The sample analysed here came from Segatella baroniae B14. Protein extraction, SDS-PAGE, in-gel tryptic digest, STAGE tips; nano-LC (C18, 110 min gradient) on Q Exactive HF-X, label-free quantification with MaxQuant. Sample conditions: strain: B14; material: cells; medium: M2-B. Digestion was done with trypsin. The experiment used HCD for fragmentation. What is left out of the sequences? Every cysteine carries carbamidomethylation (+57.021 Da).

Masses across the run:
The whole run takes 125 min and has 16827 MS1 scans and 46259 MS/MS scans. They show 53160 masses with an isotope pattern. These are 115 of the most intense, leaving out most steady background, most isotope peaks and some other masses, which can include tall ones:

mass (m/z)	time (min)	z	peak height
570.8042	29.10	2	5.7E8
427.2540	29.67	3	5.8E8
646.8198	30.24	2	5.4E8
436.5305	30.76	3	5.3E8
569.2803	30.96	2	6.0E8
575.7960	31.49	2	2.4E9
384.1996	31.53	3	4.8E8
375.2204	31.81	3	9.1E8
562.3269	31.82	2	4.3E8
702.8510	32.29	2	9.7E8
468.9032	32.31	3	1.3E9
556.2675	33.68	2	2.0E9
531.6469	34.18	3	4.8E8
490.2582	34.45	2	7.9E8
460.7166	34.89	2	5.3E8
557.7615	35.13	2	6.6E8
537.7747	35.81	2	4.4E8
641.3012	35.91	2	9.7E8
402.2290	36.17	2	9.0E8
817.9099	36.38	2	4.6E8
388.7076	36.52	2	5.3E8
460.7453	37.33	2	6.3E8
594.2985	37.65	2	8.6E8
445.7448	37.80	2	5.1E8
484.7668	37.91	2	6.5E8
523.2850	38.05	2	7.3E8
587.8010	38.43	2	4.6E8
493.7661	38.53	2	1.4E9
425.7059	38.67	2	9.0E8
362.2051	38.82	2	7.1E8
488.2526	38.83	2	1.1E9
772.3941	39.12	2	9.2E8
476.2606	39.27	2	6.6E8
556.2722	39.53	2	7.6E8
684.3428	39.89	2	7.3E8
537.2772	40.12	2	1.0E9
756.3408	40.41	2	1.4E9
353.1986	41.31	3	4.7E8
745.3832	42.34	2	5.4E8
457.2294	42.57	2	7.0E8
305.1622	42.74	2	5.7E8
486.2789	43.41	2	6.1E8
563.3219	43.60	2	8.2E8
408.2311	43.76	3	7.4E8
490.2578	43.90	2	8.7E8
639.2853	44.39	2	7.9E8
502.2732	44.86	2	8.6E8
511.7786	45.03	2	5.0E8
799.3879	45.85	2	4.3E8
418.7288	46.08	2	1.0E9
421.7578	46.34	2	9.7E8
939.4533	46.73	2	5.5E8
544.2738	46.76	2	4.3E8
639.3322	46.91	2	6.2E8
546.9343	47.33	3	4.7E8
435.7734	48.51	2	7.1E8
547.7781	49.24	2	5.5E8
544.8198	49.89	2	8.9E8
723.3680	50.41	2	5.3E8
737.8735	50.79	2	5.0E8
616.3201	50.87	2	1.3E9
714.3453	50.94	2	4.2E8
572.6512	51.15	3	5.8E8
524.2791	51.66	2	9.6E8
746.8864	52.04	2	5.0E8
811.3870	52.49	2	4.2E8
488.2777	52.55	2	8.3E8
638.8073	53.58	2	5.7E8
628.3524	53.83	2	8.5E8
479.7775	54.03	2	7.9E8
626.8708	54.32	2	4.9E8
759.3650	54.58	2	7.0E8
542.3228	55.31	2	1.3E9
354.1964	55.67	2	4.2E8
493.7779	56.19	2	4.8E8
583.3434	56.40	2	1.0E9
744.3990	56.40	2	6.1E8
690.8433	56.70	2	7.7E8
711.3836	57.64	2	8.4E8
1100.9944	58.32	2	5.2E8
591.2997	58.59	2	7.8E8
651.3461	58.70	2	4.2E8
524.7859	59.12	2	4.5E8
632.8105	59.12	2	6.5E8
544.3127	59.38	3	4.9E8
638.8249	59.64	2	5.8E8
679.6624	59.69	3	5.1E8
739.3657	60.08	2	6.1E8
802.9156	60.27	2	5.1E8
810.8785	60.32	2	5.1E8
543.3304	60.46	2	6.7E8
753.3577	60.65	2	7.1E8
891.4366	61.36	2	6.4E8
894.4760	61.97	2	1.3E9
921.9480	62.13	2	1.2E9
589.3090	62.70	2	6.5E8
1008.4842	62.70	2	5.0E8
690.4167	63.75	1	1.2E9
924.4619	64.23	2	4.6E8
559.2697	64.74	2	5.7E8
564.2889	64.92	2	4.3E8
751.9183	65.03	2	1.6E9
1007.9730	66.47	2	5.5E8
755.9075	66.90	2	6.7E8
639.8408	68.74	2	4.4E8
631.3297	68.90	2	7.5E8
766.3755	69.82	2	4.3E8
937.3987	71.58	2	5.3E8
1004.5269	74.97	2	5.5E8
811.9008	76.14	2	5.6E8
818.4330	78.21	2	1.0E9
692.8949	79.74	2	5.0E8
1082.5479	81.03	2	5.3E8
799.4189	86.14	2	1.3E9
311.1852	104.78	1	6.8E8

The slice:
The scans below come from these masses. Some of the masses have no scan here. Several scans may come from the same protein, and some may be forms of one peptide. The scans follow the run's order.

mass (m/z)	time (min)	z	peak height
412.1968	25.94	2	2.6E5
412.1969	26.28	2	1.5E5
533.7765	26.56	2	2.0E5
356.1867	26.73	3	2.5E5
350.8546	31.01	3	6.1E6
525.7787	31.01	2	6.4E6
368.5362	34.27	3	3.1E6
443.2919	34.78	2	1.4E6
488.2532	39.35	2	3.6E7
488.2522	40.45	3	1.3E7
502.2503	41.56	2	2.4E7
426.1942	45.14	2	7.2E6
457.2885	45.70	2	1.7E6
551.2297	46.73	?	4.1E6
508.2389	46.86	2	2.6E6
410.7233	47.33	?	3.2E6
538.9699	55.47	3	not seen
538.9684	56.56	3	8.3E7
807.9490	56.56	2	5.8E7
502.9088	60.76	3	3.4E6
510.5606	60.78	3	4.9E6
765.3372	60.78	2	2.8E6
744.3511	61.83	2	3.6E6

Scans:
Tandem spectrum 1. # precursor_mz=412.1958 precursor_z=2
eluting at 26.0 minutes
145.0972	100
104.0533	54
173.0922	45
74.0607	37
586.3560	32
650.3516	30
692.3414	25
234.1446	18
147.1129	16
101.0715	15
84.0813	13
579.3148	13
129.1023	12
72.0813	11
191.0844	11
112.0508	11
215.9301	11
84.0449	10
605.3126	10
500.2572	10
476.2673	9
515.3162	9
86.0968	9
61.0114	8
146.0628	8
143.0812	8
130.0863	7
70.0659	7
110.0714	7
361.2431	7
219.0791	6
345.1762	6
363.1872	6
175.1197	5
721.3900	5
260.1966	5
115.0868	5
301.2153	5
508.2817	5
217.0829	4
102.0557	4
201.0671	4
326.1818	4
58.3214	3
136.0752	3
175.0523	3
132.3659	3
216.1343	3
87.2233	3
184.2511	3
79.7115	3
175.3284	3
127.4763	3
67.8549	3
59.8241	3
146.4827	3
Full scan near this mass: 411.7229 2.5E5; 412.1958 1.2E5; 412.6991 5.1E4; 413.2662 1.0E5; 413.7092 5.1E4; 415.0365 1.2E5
Call: MSEIESK
ID confidence: firm, 99%
Other contenders: none close
Protein: Acyl carrier protein (acpP, D8DXQ0, Segatella baroniae)
Matched peaks: 147.1129 y1, 234.1446 y2, 363.1872 y3, 476.2673 y4, 605.3126 y5, 692.3414 y6, 219.0791 b2, 129.1023 y1-H2O, 130.0863 y1-NH3, 216.1343 y2-H2O, 345.1762 y3-H2O, 201.0671 b2-H2O, 191.0844 a2, 84.0449 imm. E-H2O, 84.0813 imm. K-NH3, 86.0968 imm. L/I, 102.0557 imm. E, 104.0533 imm. M
Probably mixed in: TAAAM(+15.99)TLK (2+, m/z 411.72): 173.0922 b2, 260.1966 y2, 361.2431 y3, 508.2817 y4, 579.3148 y5, 650.3516 y6, 721.3900 y7

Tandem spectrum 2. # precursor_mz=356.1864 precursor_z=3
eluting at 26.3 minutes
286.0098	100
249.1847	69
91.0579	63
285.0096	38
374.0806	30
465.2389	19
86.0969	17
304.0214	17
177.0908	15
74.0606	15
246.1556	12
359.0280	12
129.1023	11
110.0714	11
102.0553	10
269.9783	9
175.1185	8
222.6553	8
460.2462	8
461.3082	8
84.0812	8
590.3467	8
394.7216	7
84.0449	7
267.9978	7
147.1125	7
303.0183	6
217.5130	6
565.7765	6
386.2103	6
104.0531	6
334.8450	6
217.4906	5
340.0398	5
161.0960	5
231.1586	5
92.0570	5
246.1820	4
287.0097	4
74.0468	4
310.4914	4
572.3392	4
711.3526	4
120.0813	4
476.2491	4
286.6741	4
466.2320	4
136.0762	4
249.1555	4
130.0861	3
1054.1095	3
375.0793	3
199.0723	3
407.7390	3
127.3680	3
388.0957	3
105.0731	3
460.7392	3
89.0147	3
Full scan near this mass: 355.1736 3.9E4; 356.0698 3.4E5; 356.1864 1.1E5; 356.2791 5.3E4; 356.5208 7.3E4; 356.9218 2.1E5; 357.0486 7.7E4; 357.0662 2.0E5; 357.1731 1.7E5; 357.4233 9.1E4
Call: M(+15.99)SEIESKVK
ID confidence: good, 90%
Other contenders: none close
Protein: Acyl carrier protein (acpP, D8DXQ0, Segatella baroniae)
Matched peaks: 147.1125 y1, 74.0606 y1²⁺, 246.1820 y2, 461.3082 y4, 231.1586 y4²⁺, 590.3467 y5, 129.1023 y1-H2O, 130.0861 y1-NH3, 572.3392 y5-H2O, 286.6741 y5-H2O²⁺, 407.7390 y7-H2O²⁺, 84.0449 imm. E-H2O, 84.0812 imm. K-NH3, 86.0969 imm. L/I, 102.0553 imm. E, 104.0531 imm. M

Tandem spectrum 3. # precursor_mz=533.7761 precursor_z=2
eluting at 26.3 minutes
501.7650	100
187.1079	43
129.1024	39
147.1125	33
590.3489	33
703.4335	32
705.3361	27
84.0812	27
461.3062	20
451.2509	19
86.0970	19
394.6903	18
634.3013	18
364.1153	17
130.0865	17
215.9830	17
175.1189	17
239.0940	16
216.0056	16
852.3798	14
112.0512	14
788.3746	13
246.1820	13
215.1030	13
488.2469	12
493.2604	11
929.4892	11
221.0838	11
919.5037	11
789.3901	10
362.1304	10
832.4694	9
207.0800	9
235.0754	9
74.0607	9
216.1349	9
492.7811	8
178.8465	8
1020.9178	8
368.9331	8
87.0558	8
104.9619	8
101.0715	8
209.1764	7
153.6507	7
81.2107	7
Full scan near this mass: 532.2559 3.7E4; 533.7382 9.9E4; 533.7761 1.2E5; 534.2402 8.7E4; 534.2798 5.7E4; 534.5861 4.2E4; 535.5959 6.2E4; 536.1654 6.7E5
The same neutral mass as scan 2, at another charge and at about the same time. The peaks in common include that scan's y1, y2, y4 and y5.
Call: M(+15.99)SEIESKVK
ID confidence: firm, 99%
Other contenders: none close
Protein: Acyl carrier protein (acpP, D8DXQ0, Segatella baroniae)
Matched peaks: 147.1125 y1, 246.1820 y2, 461.3062 y4, 590.3489 y5, 703.4335 y6, 832.4694 y7, 919.5037 y8, 235.0754 b2, 364.1153 b3, 129.1024 y1-H2O, 130.0865 y1-NH3, 451.2509 y8-H2O²⁺, 207.0800 a2, 84.0812 imm. K-NH3, 86.0970 imm. L/I

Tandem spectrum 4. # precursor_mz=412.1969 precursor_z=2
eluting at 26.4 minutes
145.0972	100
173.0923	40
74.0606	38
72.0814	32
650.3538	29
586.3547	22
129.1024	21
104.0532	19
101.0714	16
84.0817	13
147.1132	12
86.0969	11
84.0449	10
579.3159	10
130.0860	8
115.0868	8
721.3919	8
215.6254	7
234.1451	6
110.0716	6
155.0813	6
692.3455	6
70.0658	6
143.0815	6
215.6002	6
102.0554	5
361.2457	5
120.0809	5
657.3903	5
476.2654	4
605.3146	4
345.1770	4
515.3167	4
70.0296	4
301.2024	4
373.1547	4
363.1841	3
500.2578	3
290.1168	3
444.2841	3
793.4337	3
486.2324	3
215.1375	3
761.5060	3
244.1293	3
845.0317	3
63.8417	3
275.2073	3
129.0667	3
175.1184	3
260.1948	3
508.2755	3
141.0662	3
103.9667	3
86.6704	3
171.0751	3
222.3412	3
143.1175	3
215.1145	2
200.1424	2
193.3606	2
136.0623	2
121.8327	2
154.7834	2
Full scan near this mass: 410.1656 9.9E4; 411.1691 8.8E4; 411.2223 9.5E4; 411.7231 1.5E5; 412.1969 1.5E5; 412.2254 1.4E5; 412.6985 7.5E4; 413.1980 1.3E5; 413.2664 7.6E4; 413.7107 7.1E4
The same precursor as scan 1 and at about the same time. Shared peaks include scan 1's y1, y2, y3, y4, y5 and y6.
Call: MSEIESK
ID confidence: good, 90%
Other contenders: none close
Protein: Acyl carrier protein (acpP, D8DXQ0, Segatella baroniae)
Matched peaks: 147.1132 y1, 234.1451 y2, 363.1841 y3, 476.2654 y4, 605.3146 y5, 692.3455 y6, 129.1024 y1-H2O, 130.0860 y1-NH3, 345.1770 y3-H2O, 84.0449 imm. E-H2O, 84.0817 imm. K-NH3, 86.0969 imm. L/I, 102.0554 imm. E, 104.0532 imm. M
Probably mixed in: TAAAM(+15.99)TLK (2+, m/z 411.72): 173.0923 b2, 244.1293 b3, 260.1948 y2, 361.2457 y3, 579.3159 y5, 650.3538 y6, 721.3919 y7

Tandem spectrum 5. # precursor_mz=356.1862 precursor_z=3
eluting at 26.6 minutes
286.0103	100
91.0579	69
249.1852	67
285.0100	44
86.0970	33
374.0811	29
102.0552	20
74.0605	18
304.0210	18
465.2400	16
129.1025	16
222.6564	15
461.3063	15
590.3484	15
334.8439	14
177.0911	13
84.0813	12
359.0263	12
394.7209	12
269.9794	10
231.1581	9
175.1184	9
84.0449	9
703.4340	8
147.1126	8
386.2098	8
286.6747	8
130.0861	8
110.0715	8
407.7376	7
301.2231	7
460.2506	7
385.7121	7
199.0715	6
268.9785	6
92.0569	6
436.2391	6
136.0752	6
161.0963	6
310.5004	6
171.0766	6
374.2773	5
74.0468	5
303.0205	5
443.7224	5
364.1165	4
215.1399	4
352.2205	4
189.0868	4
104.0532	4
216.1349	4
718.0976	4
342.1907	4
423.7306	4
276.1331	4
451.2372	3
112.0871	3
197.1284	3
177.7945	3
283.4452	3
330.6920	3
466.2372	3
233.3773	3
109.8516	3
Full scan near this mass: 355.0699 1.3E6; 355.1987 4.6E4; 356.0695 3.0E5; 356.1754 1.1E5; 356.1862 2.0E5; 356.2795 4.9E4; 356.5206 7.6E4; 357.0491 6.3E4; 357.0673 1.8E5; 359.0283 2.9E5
Same precursor as scan 2 and at about the same time. Recurring here: that scan's y1, y1²⁺, y4, y4²⁺ and y5.
Call: M(+15.99)SEIESKVK
ID confidence: firm, 99%
Other contenders: none close
Protein: Acyl carrier protein (acpP, D8DXQ0, Segatella baroniae)
Matched peaks: 147.1126 y1, 74.0605 y1²⁺, 374.2773 y3, 461.3063 y4, 231.1581 y4²⁺, 590.3484 y5, 703.4340 y6, 352.2205 y6²⁺, 460.2506 y8²⁺, 364.1165 b3, 129.1025 y1-H2O, 130.0861 y1-NH3, 286.6747 y5-H2O²⁺, 407.7376 y7-H2O²⁺, 171.0766 b2-CH4SO, 84.0449 imm. E-H2O, 84.0813 imm. K-NH3, 86.0970 imm. L/I, 102.0552 imm. E, 104.0532 imm. M

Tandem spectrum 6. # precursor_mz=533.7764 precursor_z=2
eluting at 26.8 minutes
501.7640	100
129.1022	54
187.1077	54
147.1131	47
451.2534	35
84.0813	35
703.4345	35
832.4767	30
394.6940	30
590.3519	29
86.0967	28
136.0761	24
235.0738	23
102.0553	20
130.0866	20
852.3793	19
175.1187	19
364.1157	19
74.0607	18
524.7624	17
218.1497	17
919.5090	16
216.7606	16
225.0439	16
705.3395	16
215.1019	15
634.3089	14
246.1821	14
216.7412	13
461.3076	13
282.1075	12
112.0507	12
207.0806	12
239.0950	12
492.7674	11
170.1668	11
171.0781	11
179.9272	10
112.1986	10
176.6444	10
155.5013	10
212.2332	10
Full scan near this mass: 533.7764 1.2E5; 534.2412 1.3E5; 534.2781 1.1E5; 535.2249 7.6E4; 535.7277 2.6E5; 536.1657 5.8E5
The same precursor as scan 3 and at about the same time. Shared peaks include that scan's b3, y1, y2, y4, y5, y6, y7 and y8.
Call: M(+15.99)SEIESKVK
ID confidence: firm, 99%
Other contenders: none close
Protein: Acyl carrier protein (acpP, D8DXQ0, Segatella baroniae)
Matched peaks: 147.1131 y1, 246.1821 y2, 461.3076 y4, 590.3519 y5, 703.4345 y6, 832.4767 y7, 919.5090 y8, 235.0738 b2, 364.1157 b3, 129.1022 y1-H2O, 130.0866 y1-NH3, 451.2534 y8-H2O²⁺, 171.0781 b2-CH4SO, 207.0806 a2, 524.7624 parent-H2O²⁺, 84.0813 imm. K-NH3, 86.0967 imm. L/I, 102.0553 imm. E

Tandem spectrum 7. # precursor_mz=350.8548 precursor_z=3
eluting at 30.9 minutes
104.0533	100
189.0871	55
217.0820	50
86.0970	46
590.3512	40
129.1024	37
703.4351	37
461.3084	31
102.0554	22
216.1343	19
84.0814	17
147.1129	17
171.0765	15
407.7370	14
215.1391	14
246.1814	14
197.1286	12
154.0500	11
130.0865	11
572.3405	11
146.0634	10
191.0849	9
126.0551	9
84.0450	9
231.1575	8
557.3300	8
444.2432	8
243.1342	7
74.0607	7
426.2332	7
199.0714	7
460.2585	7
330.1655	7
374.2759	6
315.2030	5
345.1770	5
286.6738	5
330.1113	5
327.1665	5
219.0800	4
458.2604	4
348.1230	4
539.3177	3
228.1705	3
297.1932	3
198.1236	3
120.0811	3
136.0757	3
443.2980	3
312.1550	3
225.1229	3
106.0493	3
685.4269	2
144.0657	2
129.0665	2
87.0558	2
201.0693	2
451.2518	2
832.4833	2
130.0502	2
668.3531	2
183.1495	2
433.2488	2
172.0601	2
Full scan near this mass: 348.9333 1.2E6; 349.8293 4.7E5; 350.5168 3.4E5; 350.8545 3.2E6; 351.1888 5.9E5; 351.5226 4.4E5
Compared with scan 5, the neutral mass is about 15.99 Da lighter. Shared peaks include that scan's y1, y1²⁺, y3, y4, y4²⁺, y5, y6 and y8²⁺. Shifted by that mass: that scan's b3 to 348.1230.
Call: MSEIESKVK
ID confidence: firm, 99%
Other contenders: none close
Protein: Acyl carrier protein (acpP, D8DXQ0, Segatella baroniae)
Matched peaks: 147.1129 y1, 74.0607 y1²⁺, 246.1814 y2, 374.2759 y3, 461.3084 y4, 231.1575 y4²⁺, 590.3512 y5, 703.4351 y6, 832.4833 y7, 460.2585 y8²⁺, 219.0800 b2, 348.1230 b3, 129.1024 y1-H2O, 130.0865 y1-NH3, 228.1705 y2-H2O, 443.2980 y4-H2O, 572.3405 y5-H2O, 286.6738 y5-H2O²⁺, 685.4269 y6-H2O, 407.7370 y7-H2O²⁺, 451.2518 y8-H2O²⁺, 201.0693 b2-H2O, 330.1113 b3-H2O, 191.0849 a2, 345.1770 parent-NH3³⁺, 189.0871 internal SE-CO, 198.1236 internal SK-H2O, 199.0714 internal SE-H2O, 215.1391 internal EI-CO, 216.1343 internal SK, 217.0820 internal SE, 225.1229 internal EI-H2O, 243.1342 internal EI, 297.1932 internal SKV-H2O, 312.1550 internal SEI-H2O, 315.2030 internal SKV, 330.1655 internal SEI, 444.2432 internal ESKV, 458.2604 internal IESK, 84.0450 imm. E-H2O, 84.0814 imm. K-NH3, 86.0970 imm. L/I, 102.0554 imm. E, 104.0533 imm. M

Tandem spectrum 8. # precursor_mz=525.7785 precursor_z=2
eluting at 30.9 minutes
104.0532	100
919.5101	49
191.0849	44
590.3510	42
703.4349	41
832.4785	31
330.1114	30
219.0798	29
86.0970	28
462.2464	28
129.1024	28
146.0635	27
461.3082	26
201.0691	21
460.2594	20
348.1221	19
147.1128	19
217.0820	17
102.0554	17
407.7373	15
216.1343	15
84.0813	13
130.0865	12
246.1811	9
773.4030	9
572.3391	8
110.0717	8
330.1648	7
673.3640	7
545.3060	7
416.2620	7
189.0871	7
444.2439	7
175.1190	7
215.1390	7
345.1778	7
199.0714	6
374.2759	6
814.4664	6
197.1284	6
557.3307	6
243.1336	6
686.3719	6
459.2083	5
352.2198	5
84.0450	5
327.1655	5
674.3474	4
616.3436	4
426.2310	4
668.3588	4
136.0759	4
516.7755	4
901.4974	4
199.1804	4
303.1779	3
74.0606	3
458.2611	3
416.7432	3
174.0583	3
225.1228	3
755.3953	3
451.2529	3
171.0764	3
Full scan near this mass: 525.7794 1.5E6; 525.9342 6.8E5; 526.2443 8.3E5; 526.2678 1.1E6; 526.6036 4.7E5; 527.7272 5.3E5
The same neutral mass as scan 7, in a different charge state and at about the same time. Recurring here: that scan's y1, y2, y3, y4, y5, y6, y7 and y8²⁺.
Call: MSEIESKVK
ID confidence: firm, 99%
Other contenders: none close
Protein: Acyl carrier protein (acpP, D8DXQ0, Segatella baroniae)
Matched peaks: 147.1128 y1, 246.1811 y2, 374.2759 y3, 461.3082 y4, 590.3510 y5, 703.4349 y6, 352.2198 y6²⁺, 832.4785 y7, 416.7432 y7²⁺, 919.5101 y8, 460.2594 y8²⁺, 219.0798 b2, 348.1221 b3, 129.1024 y1-H2O, 130.0865 y1-NH3, 572.3391 y5-H2O, 814.4664 y7-H2O, 407.7373 y7-H2O²⁺, 901.4974 y8-H2O, 451.2529 y8-H2O²⁺, 201.0691 b2-H2O, 330.1114 b3-H2O, 191.0849 a2, 516.7755 parent-H2O²⁺, 189.0871 internal SE-CO, 199.0714 internal SE-H2O, 215.1390 internal EI-CO, 216.1343 internal SK, 217.0820 internal SE, 225.1228 internal EI-H2O, 243.1336 internal EI, 327.1655 internal ESK-H2O, 330.1648 internal SEI, 345.1778 internal ESK, 444.2439 internal ESKV, 458.2611 internal IESK, 459.2083 internal SEIE, 84.0450 imm. E-H2O, 84.0813 imm. K-NH3, 86.0970 imm. L/I, 102.0554 imm. E, 104.0532 imm. M

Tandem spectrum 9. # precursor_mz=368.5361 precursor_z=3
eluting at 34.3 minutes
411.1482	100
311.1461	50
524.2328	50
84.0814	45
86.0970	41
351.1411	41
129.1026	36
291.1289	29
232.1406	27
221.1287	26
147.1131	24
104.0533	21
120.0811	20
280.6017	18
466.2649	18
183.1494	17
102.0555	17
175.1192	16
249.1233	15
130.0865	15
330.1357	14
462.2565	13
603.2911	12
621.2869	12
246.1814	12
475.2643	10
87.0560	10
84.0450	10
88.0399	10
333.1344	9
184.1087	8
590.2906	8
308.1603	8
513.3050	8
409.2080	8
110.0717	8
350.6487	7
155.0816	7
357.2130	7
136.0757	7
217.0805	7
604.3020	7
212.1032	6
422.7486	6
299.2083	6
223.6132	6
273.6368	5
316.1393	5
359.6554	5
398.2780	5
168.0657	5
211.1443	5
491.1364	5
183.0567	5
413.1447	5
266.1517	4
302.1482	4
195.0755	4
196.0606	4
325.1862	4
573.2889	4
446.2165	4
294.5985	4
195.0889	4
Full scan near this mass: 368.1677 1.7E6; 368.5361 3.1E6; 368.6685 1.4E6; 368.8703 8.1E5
Call: KLGVDESEVK
ID confidence: good, 90%
Other contenders: none close
Protein: Acyl carrier protein (acpP, D8DXQ0, Segatella baroniae)
Matched peaks: 147.1131 y1, 246.1814 y2, 462.2565 y4, 299.2083 b3, 398.2780 b4, 513.3050 b5, 129.1026 y1-H2O, 130.0865 y1-NH3, 357.2130 y3-H2O, 573.2889 y5-H2O, 84.0450 imm. E-H2O, 84.0814 imm. K-NH3, 86.0970 imm. L/I, 88.0399 imm. D, 102.0555 imm. E

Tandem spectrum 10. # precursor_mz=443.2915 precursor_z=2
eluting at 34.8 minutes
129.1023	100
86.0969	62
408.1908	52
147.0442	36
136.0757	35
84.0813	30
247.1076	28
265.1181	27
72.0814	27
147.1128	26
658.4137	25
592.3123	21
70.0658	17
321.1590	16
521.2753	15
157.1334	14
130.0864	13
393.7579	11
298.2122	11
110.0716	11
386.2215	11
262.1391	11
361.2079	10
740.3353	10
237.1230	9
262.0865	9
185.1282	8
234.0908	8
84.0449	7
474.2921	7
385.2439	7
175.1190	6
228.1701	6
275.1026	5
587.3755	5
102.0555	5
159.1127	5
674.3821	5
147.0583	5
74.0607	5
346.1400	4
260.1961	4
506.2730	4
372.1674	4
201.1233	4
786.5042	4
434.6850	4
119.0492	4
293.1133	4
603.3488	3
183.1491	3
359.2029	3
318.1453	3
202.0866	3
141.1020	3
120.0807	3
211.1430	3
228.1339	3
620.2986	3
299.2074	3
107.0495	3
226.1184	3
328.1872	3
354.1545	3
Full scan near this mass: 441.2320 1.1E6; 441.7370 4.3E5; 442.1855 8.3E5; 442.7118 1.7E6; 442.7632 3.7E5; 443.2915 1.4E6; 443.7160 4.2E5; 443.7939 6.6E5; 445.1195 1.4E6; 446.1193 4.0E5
Call: VKAIIVDK
ID confidence: firm, 99%
Other contenders: none close
Protein: Acyl carrier protein (acpP, D8DXQ0, Segatella baroniae)
Matched peaks: 147.1128 y1, 262.1391 y2, 361.2079 y3, 474.2921 y4, 587.3755 y5, 658.4137 y6, 786.5042 y7, 393.7579 y7²⁺, 228.1701 b2, 299.2074 b3, 129.1023 y1-H2O, 130.0864 y1-NH3, 385.2439 y7-NH3²⁺, 211.1430 b2-NH3, 298.2122 internal AII, 328.1872 internal IVD, 72.0814 imm. V, 84.0813 imm. K-NH3, 86.0969 imm. L/I

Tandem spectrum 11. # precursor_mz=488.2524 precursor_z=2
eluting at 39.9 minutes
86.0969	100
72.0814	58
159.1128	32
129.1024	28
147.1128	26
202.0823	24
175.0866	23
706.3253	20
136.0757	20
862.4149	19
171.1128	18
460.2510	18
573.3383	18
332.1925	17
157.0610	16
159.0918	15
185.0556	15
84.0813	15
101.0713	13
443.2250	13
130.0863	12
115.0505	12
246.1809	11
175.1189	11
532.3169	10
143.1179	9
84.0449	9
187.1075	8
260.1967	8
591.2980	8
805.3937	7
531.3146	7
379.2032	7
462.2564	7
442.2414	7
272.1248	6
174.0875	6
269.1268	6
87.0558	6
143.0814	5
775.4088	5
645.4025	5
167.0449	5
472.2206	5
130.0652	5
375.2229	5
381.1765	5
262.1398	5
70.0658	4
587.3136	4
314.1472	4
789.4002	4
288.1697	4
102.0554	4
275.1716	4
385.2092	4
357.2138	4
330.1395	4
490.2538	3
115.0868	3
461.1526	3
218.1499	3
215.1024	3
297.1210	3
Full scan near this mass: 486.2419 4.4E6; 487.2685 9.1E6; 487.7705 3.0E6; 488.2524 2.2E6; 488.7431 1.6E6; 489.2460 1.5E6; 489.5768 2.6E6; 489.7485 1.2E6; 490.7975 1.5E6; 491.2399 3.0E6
Against scan 9, the neutral mass is about 128.10 Da lighter. The peaks in common include that scan's y1, y2 and y4. Shifted by that mass: scan 9's b3 to 171.1128 (b2 here), b5 to 385.2092 (b4 here).
Call: LGVDESEVK
ID confidence: firm, 99%
Other contenders: none close
Protein: Acyl carrier protein (acpP, D8DXQ0, Segatella baroniae)
Matched peaks: 147.1128 y1, 246.1809 y2, 375.2229 y3, 462.2564 y4, 591.2980 y5, 706.3253 y6, 805.3937 y7, 862.4149 y8, 171.1128 b2, 385.2092 b4, 129.1024 y1-H2O, 130.0863 y1-NH3, 357.2138 y3-H2O, 143.1179 a2, 187.1075 internal VD-CO, 215.1024 internal VD, 272.1248 internal GVD, 461.1526 internal DESE, 72.0814 imm. V, 84.0449 imm. E-H2O, 84.0813 imm. K-NH3, 86.0969 imm. L/I, 102.0554 imm. E

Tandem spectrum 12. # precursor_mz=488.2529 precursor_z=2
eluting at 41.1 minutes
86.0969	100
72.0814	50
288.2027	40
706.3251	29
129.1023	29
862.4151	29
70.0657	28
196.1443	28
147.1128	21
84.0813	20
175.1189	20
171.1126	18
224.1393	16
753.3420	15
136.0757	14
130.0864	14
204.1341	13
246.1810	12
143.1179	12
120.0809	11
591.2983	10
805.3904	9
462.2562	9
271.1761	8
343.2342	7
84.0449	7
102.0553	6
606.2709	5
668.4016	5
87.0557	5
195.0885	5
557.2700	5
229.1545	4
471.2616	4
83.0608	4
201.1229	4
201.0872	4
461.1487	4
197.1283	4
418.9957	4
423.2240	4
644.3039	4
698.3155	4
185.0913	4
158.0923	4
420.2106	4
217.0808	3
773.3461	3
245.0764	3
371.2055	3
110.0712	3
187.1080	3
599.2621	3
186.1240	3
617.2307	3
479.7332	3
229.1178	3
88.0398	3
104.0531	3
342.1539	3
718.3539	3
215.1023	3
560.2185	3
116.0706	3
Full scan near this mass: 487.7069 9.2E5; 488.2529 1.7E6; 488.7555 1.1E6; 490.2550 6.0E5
The same precursor as scan 11. Recurring here: scan 11's b2, y1, y2, y4, y5, y6, y7 and y8.
Call: LGVDESEVK
ID confidence: firm, 99%
Other contenders: none close
Protein: Acyl carrier protein (acpP, D8DXQ0, Segatella baroniae)
Matched peaks: 147.1128 y1, 246.1810 y2, 462.2562 y4, 591.2983 y5, 706.3251 y6, 805.3904 y7, 862.4151 y8, 171.1126 b2, 129.1023 y1-H2O, 130.0864 y1-NH3, 229.1545 y2-NH3, 143.1179 a2, 187.1080 internal VD-CO, 201.1229 internal EV-CO, 215.1023 internal VD, 217.0808 internal ES, 229.1178 internal EV, 245.0764 internal DE, 461.1487 internal DESE, 72.0814 imm. V, 84.0449 imm. E-H2O, 84.0813 imm. K-NH3, 86.0969 imm. L/I, 88.0398 imm. D, 102.0553 imm. E

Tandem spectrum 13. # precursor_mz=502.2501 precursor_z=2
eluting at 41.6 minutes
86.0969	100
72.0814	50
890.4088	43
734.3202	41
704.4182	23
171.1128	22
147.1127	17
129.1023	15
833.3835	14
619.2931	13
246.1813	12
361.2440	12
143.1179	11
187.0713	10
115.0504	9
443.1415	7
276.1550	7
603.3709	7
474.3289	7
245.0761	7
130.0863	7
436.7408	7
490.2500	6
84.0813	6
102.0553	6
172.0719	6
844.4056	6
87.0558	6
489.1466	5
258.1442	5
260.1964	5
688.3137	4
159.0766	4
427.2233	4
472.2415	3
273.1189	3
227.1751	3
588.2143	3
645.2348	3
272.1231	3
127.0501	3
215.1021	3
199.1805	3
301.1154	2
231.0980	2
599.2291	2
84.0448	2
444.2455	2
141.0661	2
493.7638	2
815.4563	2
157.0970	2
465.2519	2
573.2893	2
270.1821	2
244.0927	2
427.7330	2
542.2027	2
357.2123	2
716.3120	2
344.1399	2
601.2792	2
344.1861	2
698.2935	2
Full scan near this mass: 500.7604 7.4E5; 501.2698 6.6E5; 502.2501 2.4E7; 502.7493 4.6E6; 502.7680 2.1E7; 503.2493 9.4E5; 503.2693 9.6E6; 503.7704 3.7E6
Compared with scan 12, this peptide measures about 27.99 Da heavier. Recurring here: that scan's b2, y1 and y2. Shifted by that mass: scan 12's y4 to 490.2500, y5 to 619.2931, y6 to 734.3202, y7 to 833.3835, y8 to 890.4088.
Call: LGVDES(+27.99)EVK
ID confidence: good, 90%
Other contenders: none close
Protein: Acyl carrier protein (acpP, D8DXQ0, Segatella baroniae)
Matched peaks: 147.1127 y1, 246.1813 y2, 490.2500 y4, 619.2931 y5, 734.3202 y6, 833.3835 y7, 890.4088 y8, 171.1128 b2, 270.1821 b3, 129.1023 y1-H2O, 130.0863 y1-NH3, 357.2123 y3-H2O, 472.2415 y4-H2O, 601.2792 y5-H2O, 716.3120 y6-H2O, 143.1179 a2, 157.0970 internal GV, 215.1021 internal VD, 245.0761 internal DE, 272.1231 internal GVD, 489.1466 internal DES(+27.99)E, 72.0814 imm. V, 84.0448 imm. E-H2O, 84.0813 imm. K-NH3, 86.0969 imm. L/I, 102.0553 imm. E

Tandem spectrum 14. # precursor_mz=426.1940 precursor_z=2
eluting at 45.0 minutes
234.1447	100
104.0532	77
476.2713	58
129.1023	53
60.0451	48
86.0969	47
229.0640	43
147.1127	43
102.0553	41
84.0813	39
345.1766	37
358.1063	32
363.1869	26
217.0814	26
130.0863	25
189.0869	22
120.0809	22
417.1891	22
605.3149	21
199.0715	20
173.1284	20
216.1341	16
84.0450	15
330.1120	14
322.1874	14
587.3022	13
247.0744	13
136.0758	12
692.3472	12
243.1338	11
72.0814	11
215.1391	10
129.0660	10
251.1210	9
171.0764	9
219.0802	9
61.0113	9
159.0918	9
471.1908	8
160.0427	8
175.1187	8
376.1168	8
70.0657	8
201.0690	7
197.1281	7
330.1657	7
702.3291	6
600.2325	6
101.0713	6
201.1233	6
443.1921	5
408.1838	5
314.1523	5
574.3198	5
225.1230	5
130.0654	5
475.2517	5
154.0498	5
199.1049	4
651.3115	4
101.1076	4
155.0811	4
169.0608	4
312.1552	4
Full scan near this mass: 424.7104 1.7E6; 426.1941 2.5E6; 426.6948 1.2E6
Against scan 4, this peptide measures about 27.99 Da heavier. Recurring here: scan 4's y1, y2, y3, y4, y5 and y6.
Call: (+27.99)-MSEIESK
ID confidence: fair, 80%
Other contenders: MS(+27.99)EIESK (speculative, 5%); something unlisted (speculative, 15%)
Same sequence; the site is what is uncertain.
Protein: Acyl carrier protein (acpP, D8DXQ0, Segatella baroniae)
Matched peaks for the leading candidate: 147.1127 y1, 234.1447 y2, 363.1869 y3, 476.2713 y4, 605.3149 y5, 692.3472 y6, 160.0427 b1, 247.0744 b2, 376.1168 b3, 129.1023 y1-H2O, 130.0863 y1-NH3, 216.1341 y2-H2O, 345.1766 y3-H2O, 587.3022 y5-H2O, 229.0640 b2-H2O, 358.1063 b3-H2O, 471.1908 b4-H2O, 600.2325 b5-H2O, 219.0802 a2, 417.1891 parent-H2O²⁺, 189.0869 internal SE-CO, 199.0715 internal SE-H2O, 215.1391 internal EI-CO, 217.0814 internal SE, 225.1230 internal EI-H2O, 243.1338 internal EI, 312.1552 internal SEI-H2O, 330.1657 internal SEI, 60.0451 imm. S, 84.0450 imm. E-H2O, 84.0813 imm. K-NH3, 86.0969 imm. L/I, 101.1076 imm. K, 102.0553 imm. E, 104.0532 imm. M

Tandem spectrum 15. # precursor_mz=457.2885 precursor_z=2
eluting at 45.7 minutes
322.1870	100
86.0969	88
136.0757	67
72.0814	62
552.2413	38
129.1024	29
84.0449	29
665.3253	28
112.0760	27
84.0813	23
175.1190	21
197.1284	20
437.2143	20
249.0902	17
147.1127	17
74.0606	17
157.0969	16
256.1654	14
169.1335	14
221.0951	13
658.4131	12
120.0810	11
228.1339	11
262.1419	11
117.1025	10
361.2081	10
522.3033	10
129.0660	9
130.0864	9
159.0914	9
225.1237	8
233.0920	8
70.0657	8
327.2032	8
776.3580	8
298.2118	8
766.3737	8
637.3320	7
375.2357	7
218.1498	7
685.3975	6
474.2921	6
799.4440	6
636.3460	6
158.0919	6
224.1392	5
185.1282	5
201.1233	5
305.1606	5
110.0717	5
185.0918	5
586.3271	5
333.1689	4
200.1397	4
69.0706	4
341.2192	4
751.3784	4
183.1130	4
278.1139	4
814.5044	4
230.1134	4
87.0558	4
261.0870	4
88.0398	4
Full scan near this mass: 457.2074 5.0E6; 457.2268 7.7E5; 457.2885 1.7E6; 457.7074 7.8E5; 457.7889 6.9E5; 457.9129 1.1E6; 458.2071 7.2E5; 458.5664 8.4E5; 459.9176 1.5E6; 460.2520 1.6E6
Relative to scan 10, the neutral mass is about 27.99 Da heavier. The peaks in common include that scan's y1, y2, y3, y4 and y6. Moved by the same mass: scan 10's b2 to 256.1654, b3 to 327.2032, y7 to 814.5044.
Call: VK(+27.99)AIIVDK
ID confidence: fair, 65%
Other contenders: (+27.99)-VKAIIVDK (speculative, 10%); something unlisted (speculative, 25%)
Same sequence; the site is what is uncertain.
Protein: Acyl carrier protein (acpP, D8DXQ0, Segatella baroniae), if the peptide is right
Matched peaks for the leading candidate: 147.1127 y1, 262.1419 y2, 361.2081 y3, 474.2921 y4, 658.4131 y6, 814.5044 y7, 256.1654 b2, 327.2032 b3, 129.1024 y1-H2O, 130.0864 y1-NH3, 375.2357 b7-H2O²⁺, 298.2118 internal AII, 341.2192 internal K(+27.99)AI, 72.0814 imm. V, 84.0813 imm. K-NH3, 86.0969 imm. L/I, 88.0398 imm. D

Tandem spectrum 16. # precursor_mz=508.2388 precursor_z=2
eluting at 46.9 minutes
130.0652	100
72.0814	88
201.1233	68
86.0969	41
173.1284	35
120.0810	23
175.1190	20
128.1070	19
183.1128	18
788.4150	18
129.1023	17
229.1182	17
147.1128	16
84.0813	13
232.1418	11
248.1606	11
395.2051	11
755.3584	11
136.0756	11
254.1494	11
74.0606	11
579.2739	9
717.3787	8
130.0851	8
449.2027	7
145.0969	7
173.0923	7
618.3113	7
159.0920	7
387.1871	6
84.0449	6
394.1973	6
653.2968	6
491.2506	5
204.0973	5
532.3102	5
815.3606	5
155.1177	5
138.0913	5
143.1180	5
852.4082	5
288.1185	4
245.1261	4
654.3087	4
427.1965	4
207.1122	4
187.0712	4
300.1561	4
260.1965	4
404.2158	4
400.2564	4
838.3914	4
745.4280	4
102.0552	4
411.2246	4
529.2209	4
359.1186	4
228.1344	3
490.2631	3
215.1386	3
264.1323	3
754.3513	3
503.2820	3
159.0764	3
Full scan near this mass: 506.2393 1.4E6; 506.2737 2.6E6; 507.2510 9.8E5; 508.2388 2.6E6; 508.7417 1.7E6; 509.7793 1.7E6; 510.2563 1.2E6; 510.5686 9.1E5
Call: unassigned

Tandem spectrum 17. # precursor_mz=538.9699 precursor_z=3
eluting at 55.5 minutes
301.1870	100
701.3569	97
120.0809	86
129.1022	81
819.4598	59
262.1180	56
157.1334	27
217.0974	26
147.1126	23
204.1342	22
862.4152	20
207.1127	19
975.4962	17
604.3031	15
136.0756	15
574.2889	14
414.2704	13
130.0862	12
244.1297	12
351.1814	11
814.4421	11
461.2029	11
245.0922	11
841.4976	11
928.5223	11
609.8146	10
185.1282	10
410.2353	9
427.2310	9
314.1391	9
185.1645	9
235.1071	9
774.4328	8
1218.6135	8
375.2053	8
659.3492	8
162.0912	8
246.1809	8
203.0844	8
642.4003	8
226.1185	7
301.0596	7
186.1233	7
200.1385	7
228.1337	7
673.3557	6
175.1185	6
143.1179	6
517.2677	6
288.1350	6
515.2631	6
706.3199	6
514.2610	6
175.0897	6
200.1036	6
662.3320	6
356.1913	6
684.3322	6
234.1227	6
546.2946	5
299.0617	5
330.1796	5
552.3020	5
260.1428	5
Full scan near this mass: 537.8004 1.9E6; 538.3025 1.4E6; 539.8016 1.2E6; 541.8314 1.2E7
Against scan 12, this peptide measures about 639.40 Da heavier. The peaks in common include scan 12's y1, y2, y6 and y8.
Call: AIIVDKLGVDESEVK
ID confidence: good, 90%
Other contenders: none close
Protein: Acyl carrier protein (acpP, D8DXQ0, Segatella baroniae)
Matched peaks: 147.1126 y1, 246.1809 y2, 706.3199 y6, 862.4152 y8, 975.4962 y9, 552.3020 y10²⁺, 1218.6135 y11, 609.8146 y11²⁺, 659.3492 y12²⁺, 185.1282 b2, 129.1022 y1-H2O, 130.0862 y1-NH3, 157.1334 a2
Probably mixed in: FNLPSVNRE (2+, m/z 538.28): 262.1180 b2, 375.2053 b3, 604.3031 y5, 701.3569 y6, 814.4421 y7

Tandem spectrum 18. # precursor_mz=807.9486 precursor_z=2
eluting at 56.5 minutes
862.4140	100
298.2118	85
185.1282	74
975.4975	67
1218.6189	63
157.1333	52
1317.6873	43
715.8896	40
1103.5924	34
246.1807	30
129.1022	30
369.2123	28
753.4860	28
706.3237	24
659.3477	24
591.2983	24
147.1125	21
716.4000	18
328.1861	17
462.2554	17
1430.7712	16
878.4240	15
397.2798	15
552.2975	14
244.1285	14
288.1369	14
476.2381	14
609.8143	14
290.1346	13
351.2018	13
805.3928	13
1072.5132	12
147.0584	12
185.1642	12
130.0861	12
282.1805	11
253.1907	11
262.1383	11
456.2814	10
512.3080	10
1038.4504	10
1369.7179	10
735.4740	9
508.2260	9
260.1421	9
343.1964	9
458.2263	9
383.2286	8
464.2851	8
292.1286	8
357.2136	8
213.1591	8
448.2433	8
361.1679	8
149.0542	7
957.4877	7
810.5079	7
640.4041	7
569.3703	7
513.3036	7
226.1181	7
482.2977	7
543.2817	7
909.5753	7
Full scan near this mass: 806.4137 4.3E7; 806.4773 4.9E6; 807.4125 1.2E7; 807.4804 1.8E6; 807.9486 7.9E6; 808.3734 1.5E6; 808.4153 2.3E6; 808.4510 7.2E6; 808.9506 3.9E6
The same neutral mass as scan 17, at another charge. Shared peaks include scan 17's y2, y6, y8, y9, y10²⁺, y11, y11²⁺ and y12²⁺.
Call: AIIVDKLGVDESEVK
ID confidence: firm, 99%
Other contenders: none close
Protein: Acyl carrier protein (acpP, D8DXQ0, Segatella baroniae)
Matched peaks: 147.1125 y1, 246.1807 y2, 462.2554 y4, 591.2983 y5, 706.3237 y6, 805.3928 y7, 862.4140 y8, 975.4975 y9, 1103.5924 y10, 552.2975 y10²⁺, 1218.6189 y11, 609.8143 y11²⁺, 1317.6873 y12, 659.3477 y12²⁺, 1430.7712 y13, 715.8896 y13²⁺, 185.1282 b2, 298.2118 b3, 397.2798 b4, 512.3080 b5, 640.4041 b6, 753.4860 b7, 810.5079 b8, 909.5753 b9, 1369.7179 b13, 129.1022 y1-H2O, 130.0861 y1-NH3, 357.2136 y3-H2O, 957.4877 y9-H2O, 735.4740 b7-H2O, 157.1333 a2, 185.1642 internal IV-CO, 213.1591 internal IV, 244.1285 internal DK, 328.1861 internal IVD, 343.1964 internal VDK, 456.2814 internal IVDK

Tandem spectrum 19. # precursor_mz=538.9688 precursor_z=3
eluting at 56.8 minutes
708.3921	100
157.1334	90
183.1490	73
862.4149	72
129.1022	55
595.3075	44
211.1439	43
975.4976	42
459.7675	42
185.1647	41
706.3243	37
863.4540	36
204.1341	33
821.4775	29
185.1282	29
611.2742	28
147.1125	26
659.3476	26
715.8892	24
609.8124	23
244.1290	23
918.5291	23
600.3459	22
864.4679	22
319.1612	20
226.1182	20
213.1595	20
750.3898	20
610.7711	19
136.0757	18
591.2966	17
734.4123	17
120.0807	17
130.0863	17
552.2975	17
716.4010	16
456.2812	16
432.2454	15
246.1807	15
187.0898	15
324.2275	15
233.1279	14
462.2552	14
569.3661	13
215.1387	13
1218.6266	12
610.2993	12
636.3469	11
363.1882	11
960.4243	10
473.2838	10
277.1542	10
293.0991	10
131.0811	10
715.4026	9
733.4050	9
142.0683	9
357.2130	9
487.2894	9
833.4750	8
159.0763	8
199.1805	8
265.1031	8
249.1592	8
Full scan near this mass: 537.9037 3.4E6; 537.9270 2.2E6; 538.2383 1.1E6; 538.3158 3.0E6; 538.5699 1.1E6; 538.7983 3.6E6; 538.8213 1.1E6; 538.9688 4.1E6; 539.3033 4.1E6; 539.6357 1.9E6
Same neutral mass as scan 18, at another charge and at about the same time. Shared peaks include scan 18's y6, y8, y9, y10²⁺, y11, y11²⁺, y12²⁺ and y13²⁺.
Call: AIIVDKLGVDESEVK
ID confidence: firm, 99%
Other contenders: none close
Protein: Acyl carrier protein (acpP, D8DXQ0, Segatella baroniae)
Matched peaks: 147.1125 y1, 246.1807 y2, 462.2552 y4, 591.2966 y5, 706.3243 y6, 862.4149 y8, 975.4976 y9, 552.2975 y10²⁺, 1218.6266 y11, 609.8124 y11²⁺, 659.3476 y12²⁺, 715.8892 y13²⁺, 185.1282 b2, 129.1022 y1-H2O, 130.0863 y1-NH3, 357.2130 y3-H2O, 157.1334 a2, 456.2812 internal IVDK

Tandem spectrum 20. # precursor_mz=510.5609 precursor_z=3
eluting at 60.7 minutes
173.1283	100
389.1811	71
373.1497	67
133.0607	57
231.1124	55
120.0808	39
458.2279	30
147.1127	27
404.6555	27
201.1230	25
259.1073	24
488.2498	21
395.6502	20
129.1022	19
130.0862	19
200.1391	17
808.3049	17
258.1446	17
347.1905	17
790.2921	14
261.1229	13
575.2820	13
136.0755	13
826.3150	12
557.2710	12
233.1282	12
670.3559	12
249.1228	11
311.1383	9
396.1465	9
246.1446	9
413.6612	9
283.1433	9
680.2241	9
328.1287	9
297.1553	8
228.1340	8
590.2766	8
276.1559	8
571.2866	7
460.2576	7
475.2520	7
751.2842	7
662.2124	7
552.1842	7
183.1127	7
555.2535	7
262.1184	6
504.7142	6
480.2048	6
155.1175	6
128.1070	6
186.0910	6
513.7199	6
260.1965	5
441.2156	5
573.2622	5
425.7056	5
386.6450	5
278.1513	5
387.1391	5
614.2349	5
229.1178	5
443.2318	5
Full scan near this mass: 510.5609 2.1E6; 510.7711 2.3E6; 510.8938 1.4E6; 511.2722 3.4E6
Call: EFNISIPDDQAEK + an aluminium ion in place of three protons (+23.958 Da) (site open)
ID confidence: good, 90%
Other contenders: none close
Protein: Acyl carrier protein (acpP, D8DXQ0, Segatella baroniae)
Matched peaks: 147.1127 y1, 276.1559 y2, 347.1905 y3, 475.2520 y4, 590.2766 y5, 826.3150 y7, 413.6612 y7²⁺, 513.7199 y9²⁺, 129.1022 y1-H2O, 130.0862 y1-NH3, 258.1446 y2-H2O, 458.2279 y4-NH3, 808.3049 y7-H2O, 404.6555 y7-H2O²⁺, 504.7142 y9-H2O²⁺, 259.1073 b2-H2O, 373.1497 b3-H2O, 573.2622 b5-H2O, 249.1228 a2, 120.0808 imm. F

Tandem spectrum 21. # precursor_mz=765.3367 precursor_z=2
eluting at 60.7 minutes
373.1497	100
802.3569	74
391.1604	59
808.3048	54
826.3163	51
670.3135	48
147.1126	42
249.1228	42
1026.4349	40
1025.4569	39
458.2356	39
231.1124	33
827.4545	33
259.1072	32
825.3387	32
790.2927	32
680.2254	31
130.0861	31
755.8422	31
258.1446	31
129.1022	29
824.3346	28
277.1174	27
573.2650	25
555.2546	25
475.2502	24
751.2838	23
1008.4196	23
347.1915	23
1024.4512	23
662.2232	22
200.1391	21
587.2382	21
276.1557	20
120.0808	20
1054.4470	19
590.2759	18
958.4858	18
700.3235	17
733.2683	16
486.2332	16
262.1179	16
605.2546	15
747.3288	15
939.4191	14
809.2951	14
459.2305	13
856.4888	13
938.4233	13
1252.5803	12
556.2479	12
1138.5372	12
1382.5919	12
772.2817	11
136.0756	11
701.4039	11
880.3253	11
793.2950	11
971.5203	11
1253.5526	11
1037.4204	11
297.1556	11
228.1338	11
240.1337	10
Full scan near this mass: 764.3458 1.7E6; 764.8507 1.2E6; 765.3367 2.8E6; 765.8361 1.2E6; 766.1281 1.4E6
Same neutral mass as scan 20, at another charge and at about the same time. The peaks in common include scan 20's y1, y2, y3, y4, y5 and y7.
Call: EFNISIPDDQAEK, carrying an aluminium ion in place of three protons (+23.958 Da) at an undetermined site
ID confidence: good, 90%
Other contenders: none close
Protein: Acyl carrier protein (acpP, D8DXQ0, Segatella baroniae)
Matched peaks: 147.1126 y1, 276.1557 y2, 347.1915 y3, 475.2502 y4, 590.2759 y5, 826.3163 y7, 1026.4349 y9, 1253.5526 y11, 277.1174 b2, 391.1604 b3, 129.1022 y1-H2O, 130.0861 y1-NH3, 258.1446 y2-H2O, 808.3048 y7-H2O, 809.2951 y7-NH3, 1008.4196 y9-H2O, 259.1072 b2-H2O, 373.1497 b3-H2O, 486.2332 b4-H2O, 573.2650 b5-H2O, 1037.4204 b9-H2O, 249.1228 a2, 200.1391 internal NI-CO, 228.1338 internal NI, 262.1179 internal FN, 120.0808 imm. F

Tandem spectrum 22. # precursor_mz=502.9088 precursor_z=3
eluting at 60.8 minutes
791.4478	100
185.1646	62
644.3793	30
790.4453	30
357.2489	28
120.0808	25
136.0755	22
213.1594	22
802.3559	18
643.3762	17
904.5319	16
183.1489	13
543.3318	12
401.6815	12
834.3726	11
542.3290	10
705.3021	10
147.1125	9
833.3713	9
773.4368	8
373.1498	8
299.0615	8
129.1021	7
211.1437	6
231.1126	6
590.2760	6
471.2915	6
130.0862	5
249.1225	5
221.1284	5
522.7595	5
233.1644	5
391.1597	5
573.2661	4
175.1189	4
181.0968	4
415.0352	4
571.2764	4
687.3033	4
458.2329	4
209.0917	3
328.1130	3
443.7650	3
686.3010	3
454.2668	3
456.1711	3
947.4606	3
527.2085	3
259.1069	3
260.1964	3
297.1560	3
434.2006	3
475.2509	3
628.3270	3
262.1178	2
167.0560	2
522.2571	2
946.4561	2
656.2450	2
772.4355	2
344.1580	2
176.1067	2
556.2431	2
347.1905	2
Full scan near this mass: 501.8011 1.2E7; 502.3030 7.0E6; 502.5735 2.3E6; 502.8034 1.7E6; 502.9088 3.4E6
Call: EFNISIPDDQAEK at M+1
ID confidence: firm, 99%
Other contenders: none close
Protein: Acyl carrier protein (acpP, D8DXQ0, Segatella baroniae)
Matched peaks: 147.1125 y1, 347.1905 y3, 475.2509 y4, 590.2760 y5, 705.3021 y6, 802.3559 y7, 401.6815 y7²⁺, 391.1597 b3, 129.1021 y1-H2O, 130.0862 y1-NH3, 259.1069 b2-H2O, 373.1498 b3-H2O, 573.2661 b5-H2O, 249.1225 a2, 120.0808 imm. F

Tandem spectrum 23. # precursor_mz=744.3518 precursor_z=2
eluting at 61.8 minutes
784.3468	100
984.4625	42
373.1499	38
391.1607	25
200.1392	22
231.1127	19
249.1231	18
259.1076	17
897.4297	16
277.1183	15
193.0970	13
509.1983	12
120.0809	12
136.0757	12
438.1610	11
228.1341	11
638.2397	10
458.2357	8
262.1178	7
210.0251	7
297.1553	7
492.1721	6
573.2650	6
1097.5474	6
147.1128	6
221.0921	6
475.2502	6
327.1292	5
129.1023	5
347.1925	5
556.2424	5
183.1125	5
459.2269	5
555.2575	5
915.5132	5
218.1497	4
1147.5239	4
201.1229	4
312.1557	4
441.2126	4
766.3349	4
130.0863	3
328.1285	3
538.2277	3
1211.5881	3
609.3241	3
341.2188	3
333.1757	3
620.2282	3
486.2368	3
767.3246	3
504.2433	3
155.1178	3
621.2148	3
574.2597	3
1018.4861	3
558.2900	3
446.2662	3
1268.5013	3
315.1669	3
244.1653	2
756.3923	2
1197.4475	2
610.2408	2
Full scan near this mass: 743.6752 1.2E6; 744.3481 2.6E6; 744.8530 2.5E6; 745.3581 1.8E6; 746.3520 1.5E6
Call: EFNISIPD(-18.01)DQAEK
ID confidence: tentative, 45%
Other contenders: EFNISIPDD(-18.01)QAEK (tentative, 40%); something unlisted (speculative, 15%)
Same sequence; the site is what is uncertain.
Protein: Acyl carrier protein (acpP, D8DXQ0, Segatella baroniae)
Matched peaks for the leading candidate: 147.1128 y1, 347.1925 y3, 475.2502 y4, 784.3468 y7, 897.4297 y8, 984.4625 y9, 1097.5474 y10, 1211.5881 y11, 277.1183 b2, 391.1607 b3, 504.2433 b4, 129.1023 y1-H2O, 130.0863 y1-NH3, 766.3349 y7-H2O, 767.3246 y7-NH3, 259.1076 b2-H2O, 373.1499 b3-H2O, 486.2368 b4-H2O, 573.2650 b5-H2O, 249.1231 a2, 183.1125 internal IS-H2O, 200.1392 internal NI-CO, 201.1229 internal IS, 228.1341 internal NI, 262.1178 internal FN, 297.1553 internal NIS-H2O, 315.1669 internal NIS, 438.1610 internal PD(-18.01)DQ, 509.1983 internal PD(-18.01)DQA, 638.2397 internal PD(-18.01)DQAE, 120.0809 imm. F

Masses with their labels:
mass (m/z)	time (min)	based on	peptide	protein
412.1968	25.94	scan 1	MSEIESK	acpP
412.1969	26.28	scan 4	MSEIESK	acpP
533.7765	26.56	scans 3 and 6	M(+15.99)SEIESKVK	acpP
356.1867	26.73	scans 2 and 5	M(+15.99)SEIESKVK	acpP
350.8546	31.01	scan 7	MSEIESKVK	acpP
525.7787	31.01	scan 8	MSEIESKVK	acpP
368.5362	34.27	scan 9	KLGVDESEVK	acpP
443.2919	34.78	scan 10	VKAIIVDK	acpP
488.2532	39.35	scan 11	LGVDESEVK	acpP
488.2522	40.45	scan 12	LGVDESEVK	acpP
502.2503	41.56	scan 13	LGVDES(+27.99)EVK	acpP
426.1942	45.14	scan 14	(+27.99)-MSEIESK (site uncertain)	acpP
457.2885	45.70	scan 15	VK(+27.99)AIIVDK (uncertain)	acpP, if the peptide is right
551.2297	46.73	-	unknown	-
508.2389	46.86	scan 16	unknown	-
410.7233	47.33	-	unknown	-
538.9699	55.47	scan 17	AIIVDKLGVDESEVK	acpP
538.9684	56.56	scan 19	AIIVDKLGVDESEVK	acpP
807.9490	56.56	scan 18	AIIVDKLGVDESEVK	acpP
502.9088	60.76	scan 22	EFNISIPDDQAEK at M+1	acpP
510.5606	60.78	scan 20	EFNISIPDDQAEK + an aluminium ion in place of three protons (+23.958 Da) (site open)	acpP
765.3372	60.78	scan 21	EFNISIPDDQAEK with an aluminium ion in place of three protons (+23.958 Da); the site is not settled	acpP
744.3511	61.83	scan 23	EFNISIPD(-18.01)DQAEK (site uncertain)	acpP

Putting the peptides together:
- Scans 1, 2, 3, 4, 5, 6, 7, 8, 9, 10, 11, 12, 13, 14, 17, 18, 19, 20, 21, 22 and 23: 7 peptides of Acyl carrier protein (acpP, D8DXQ0, Segatella baroniae). These scans cover residues 1-24 and 50-62 of its 78 residues. Scan 15 may belong here too.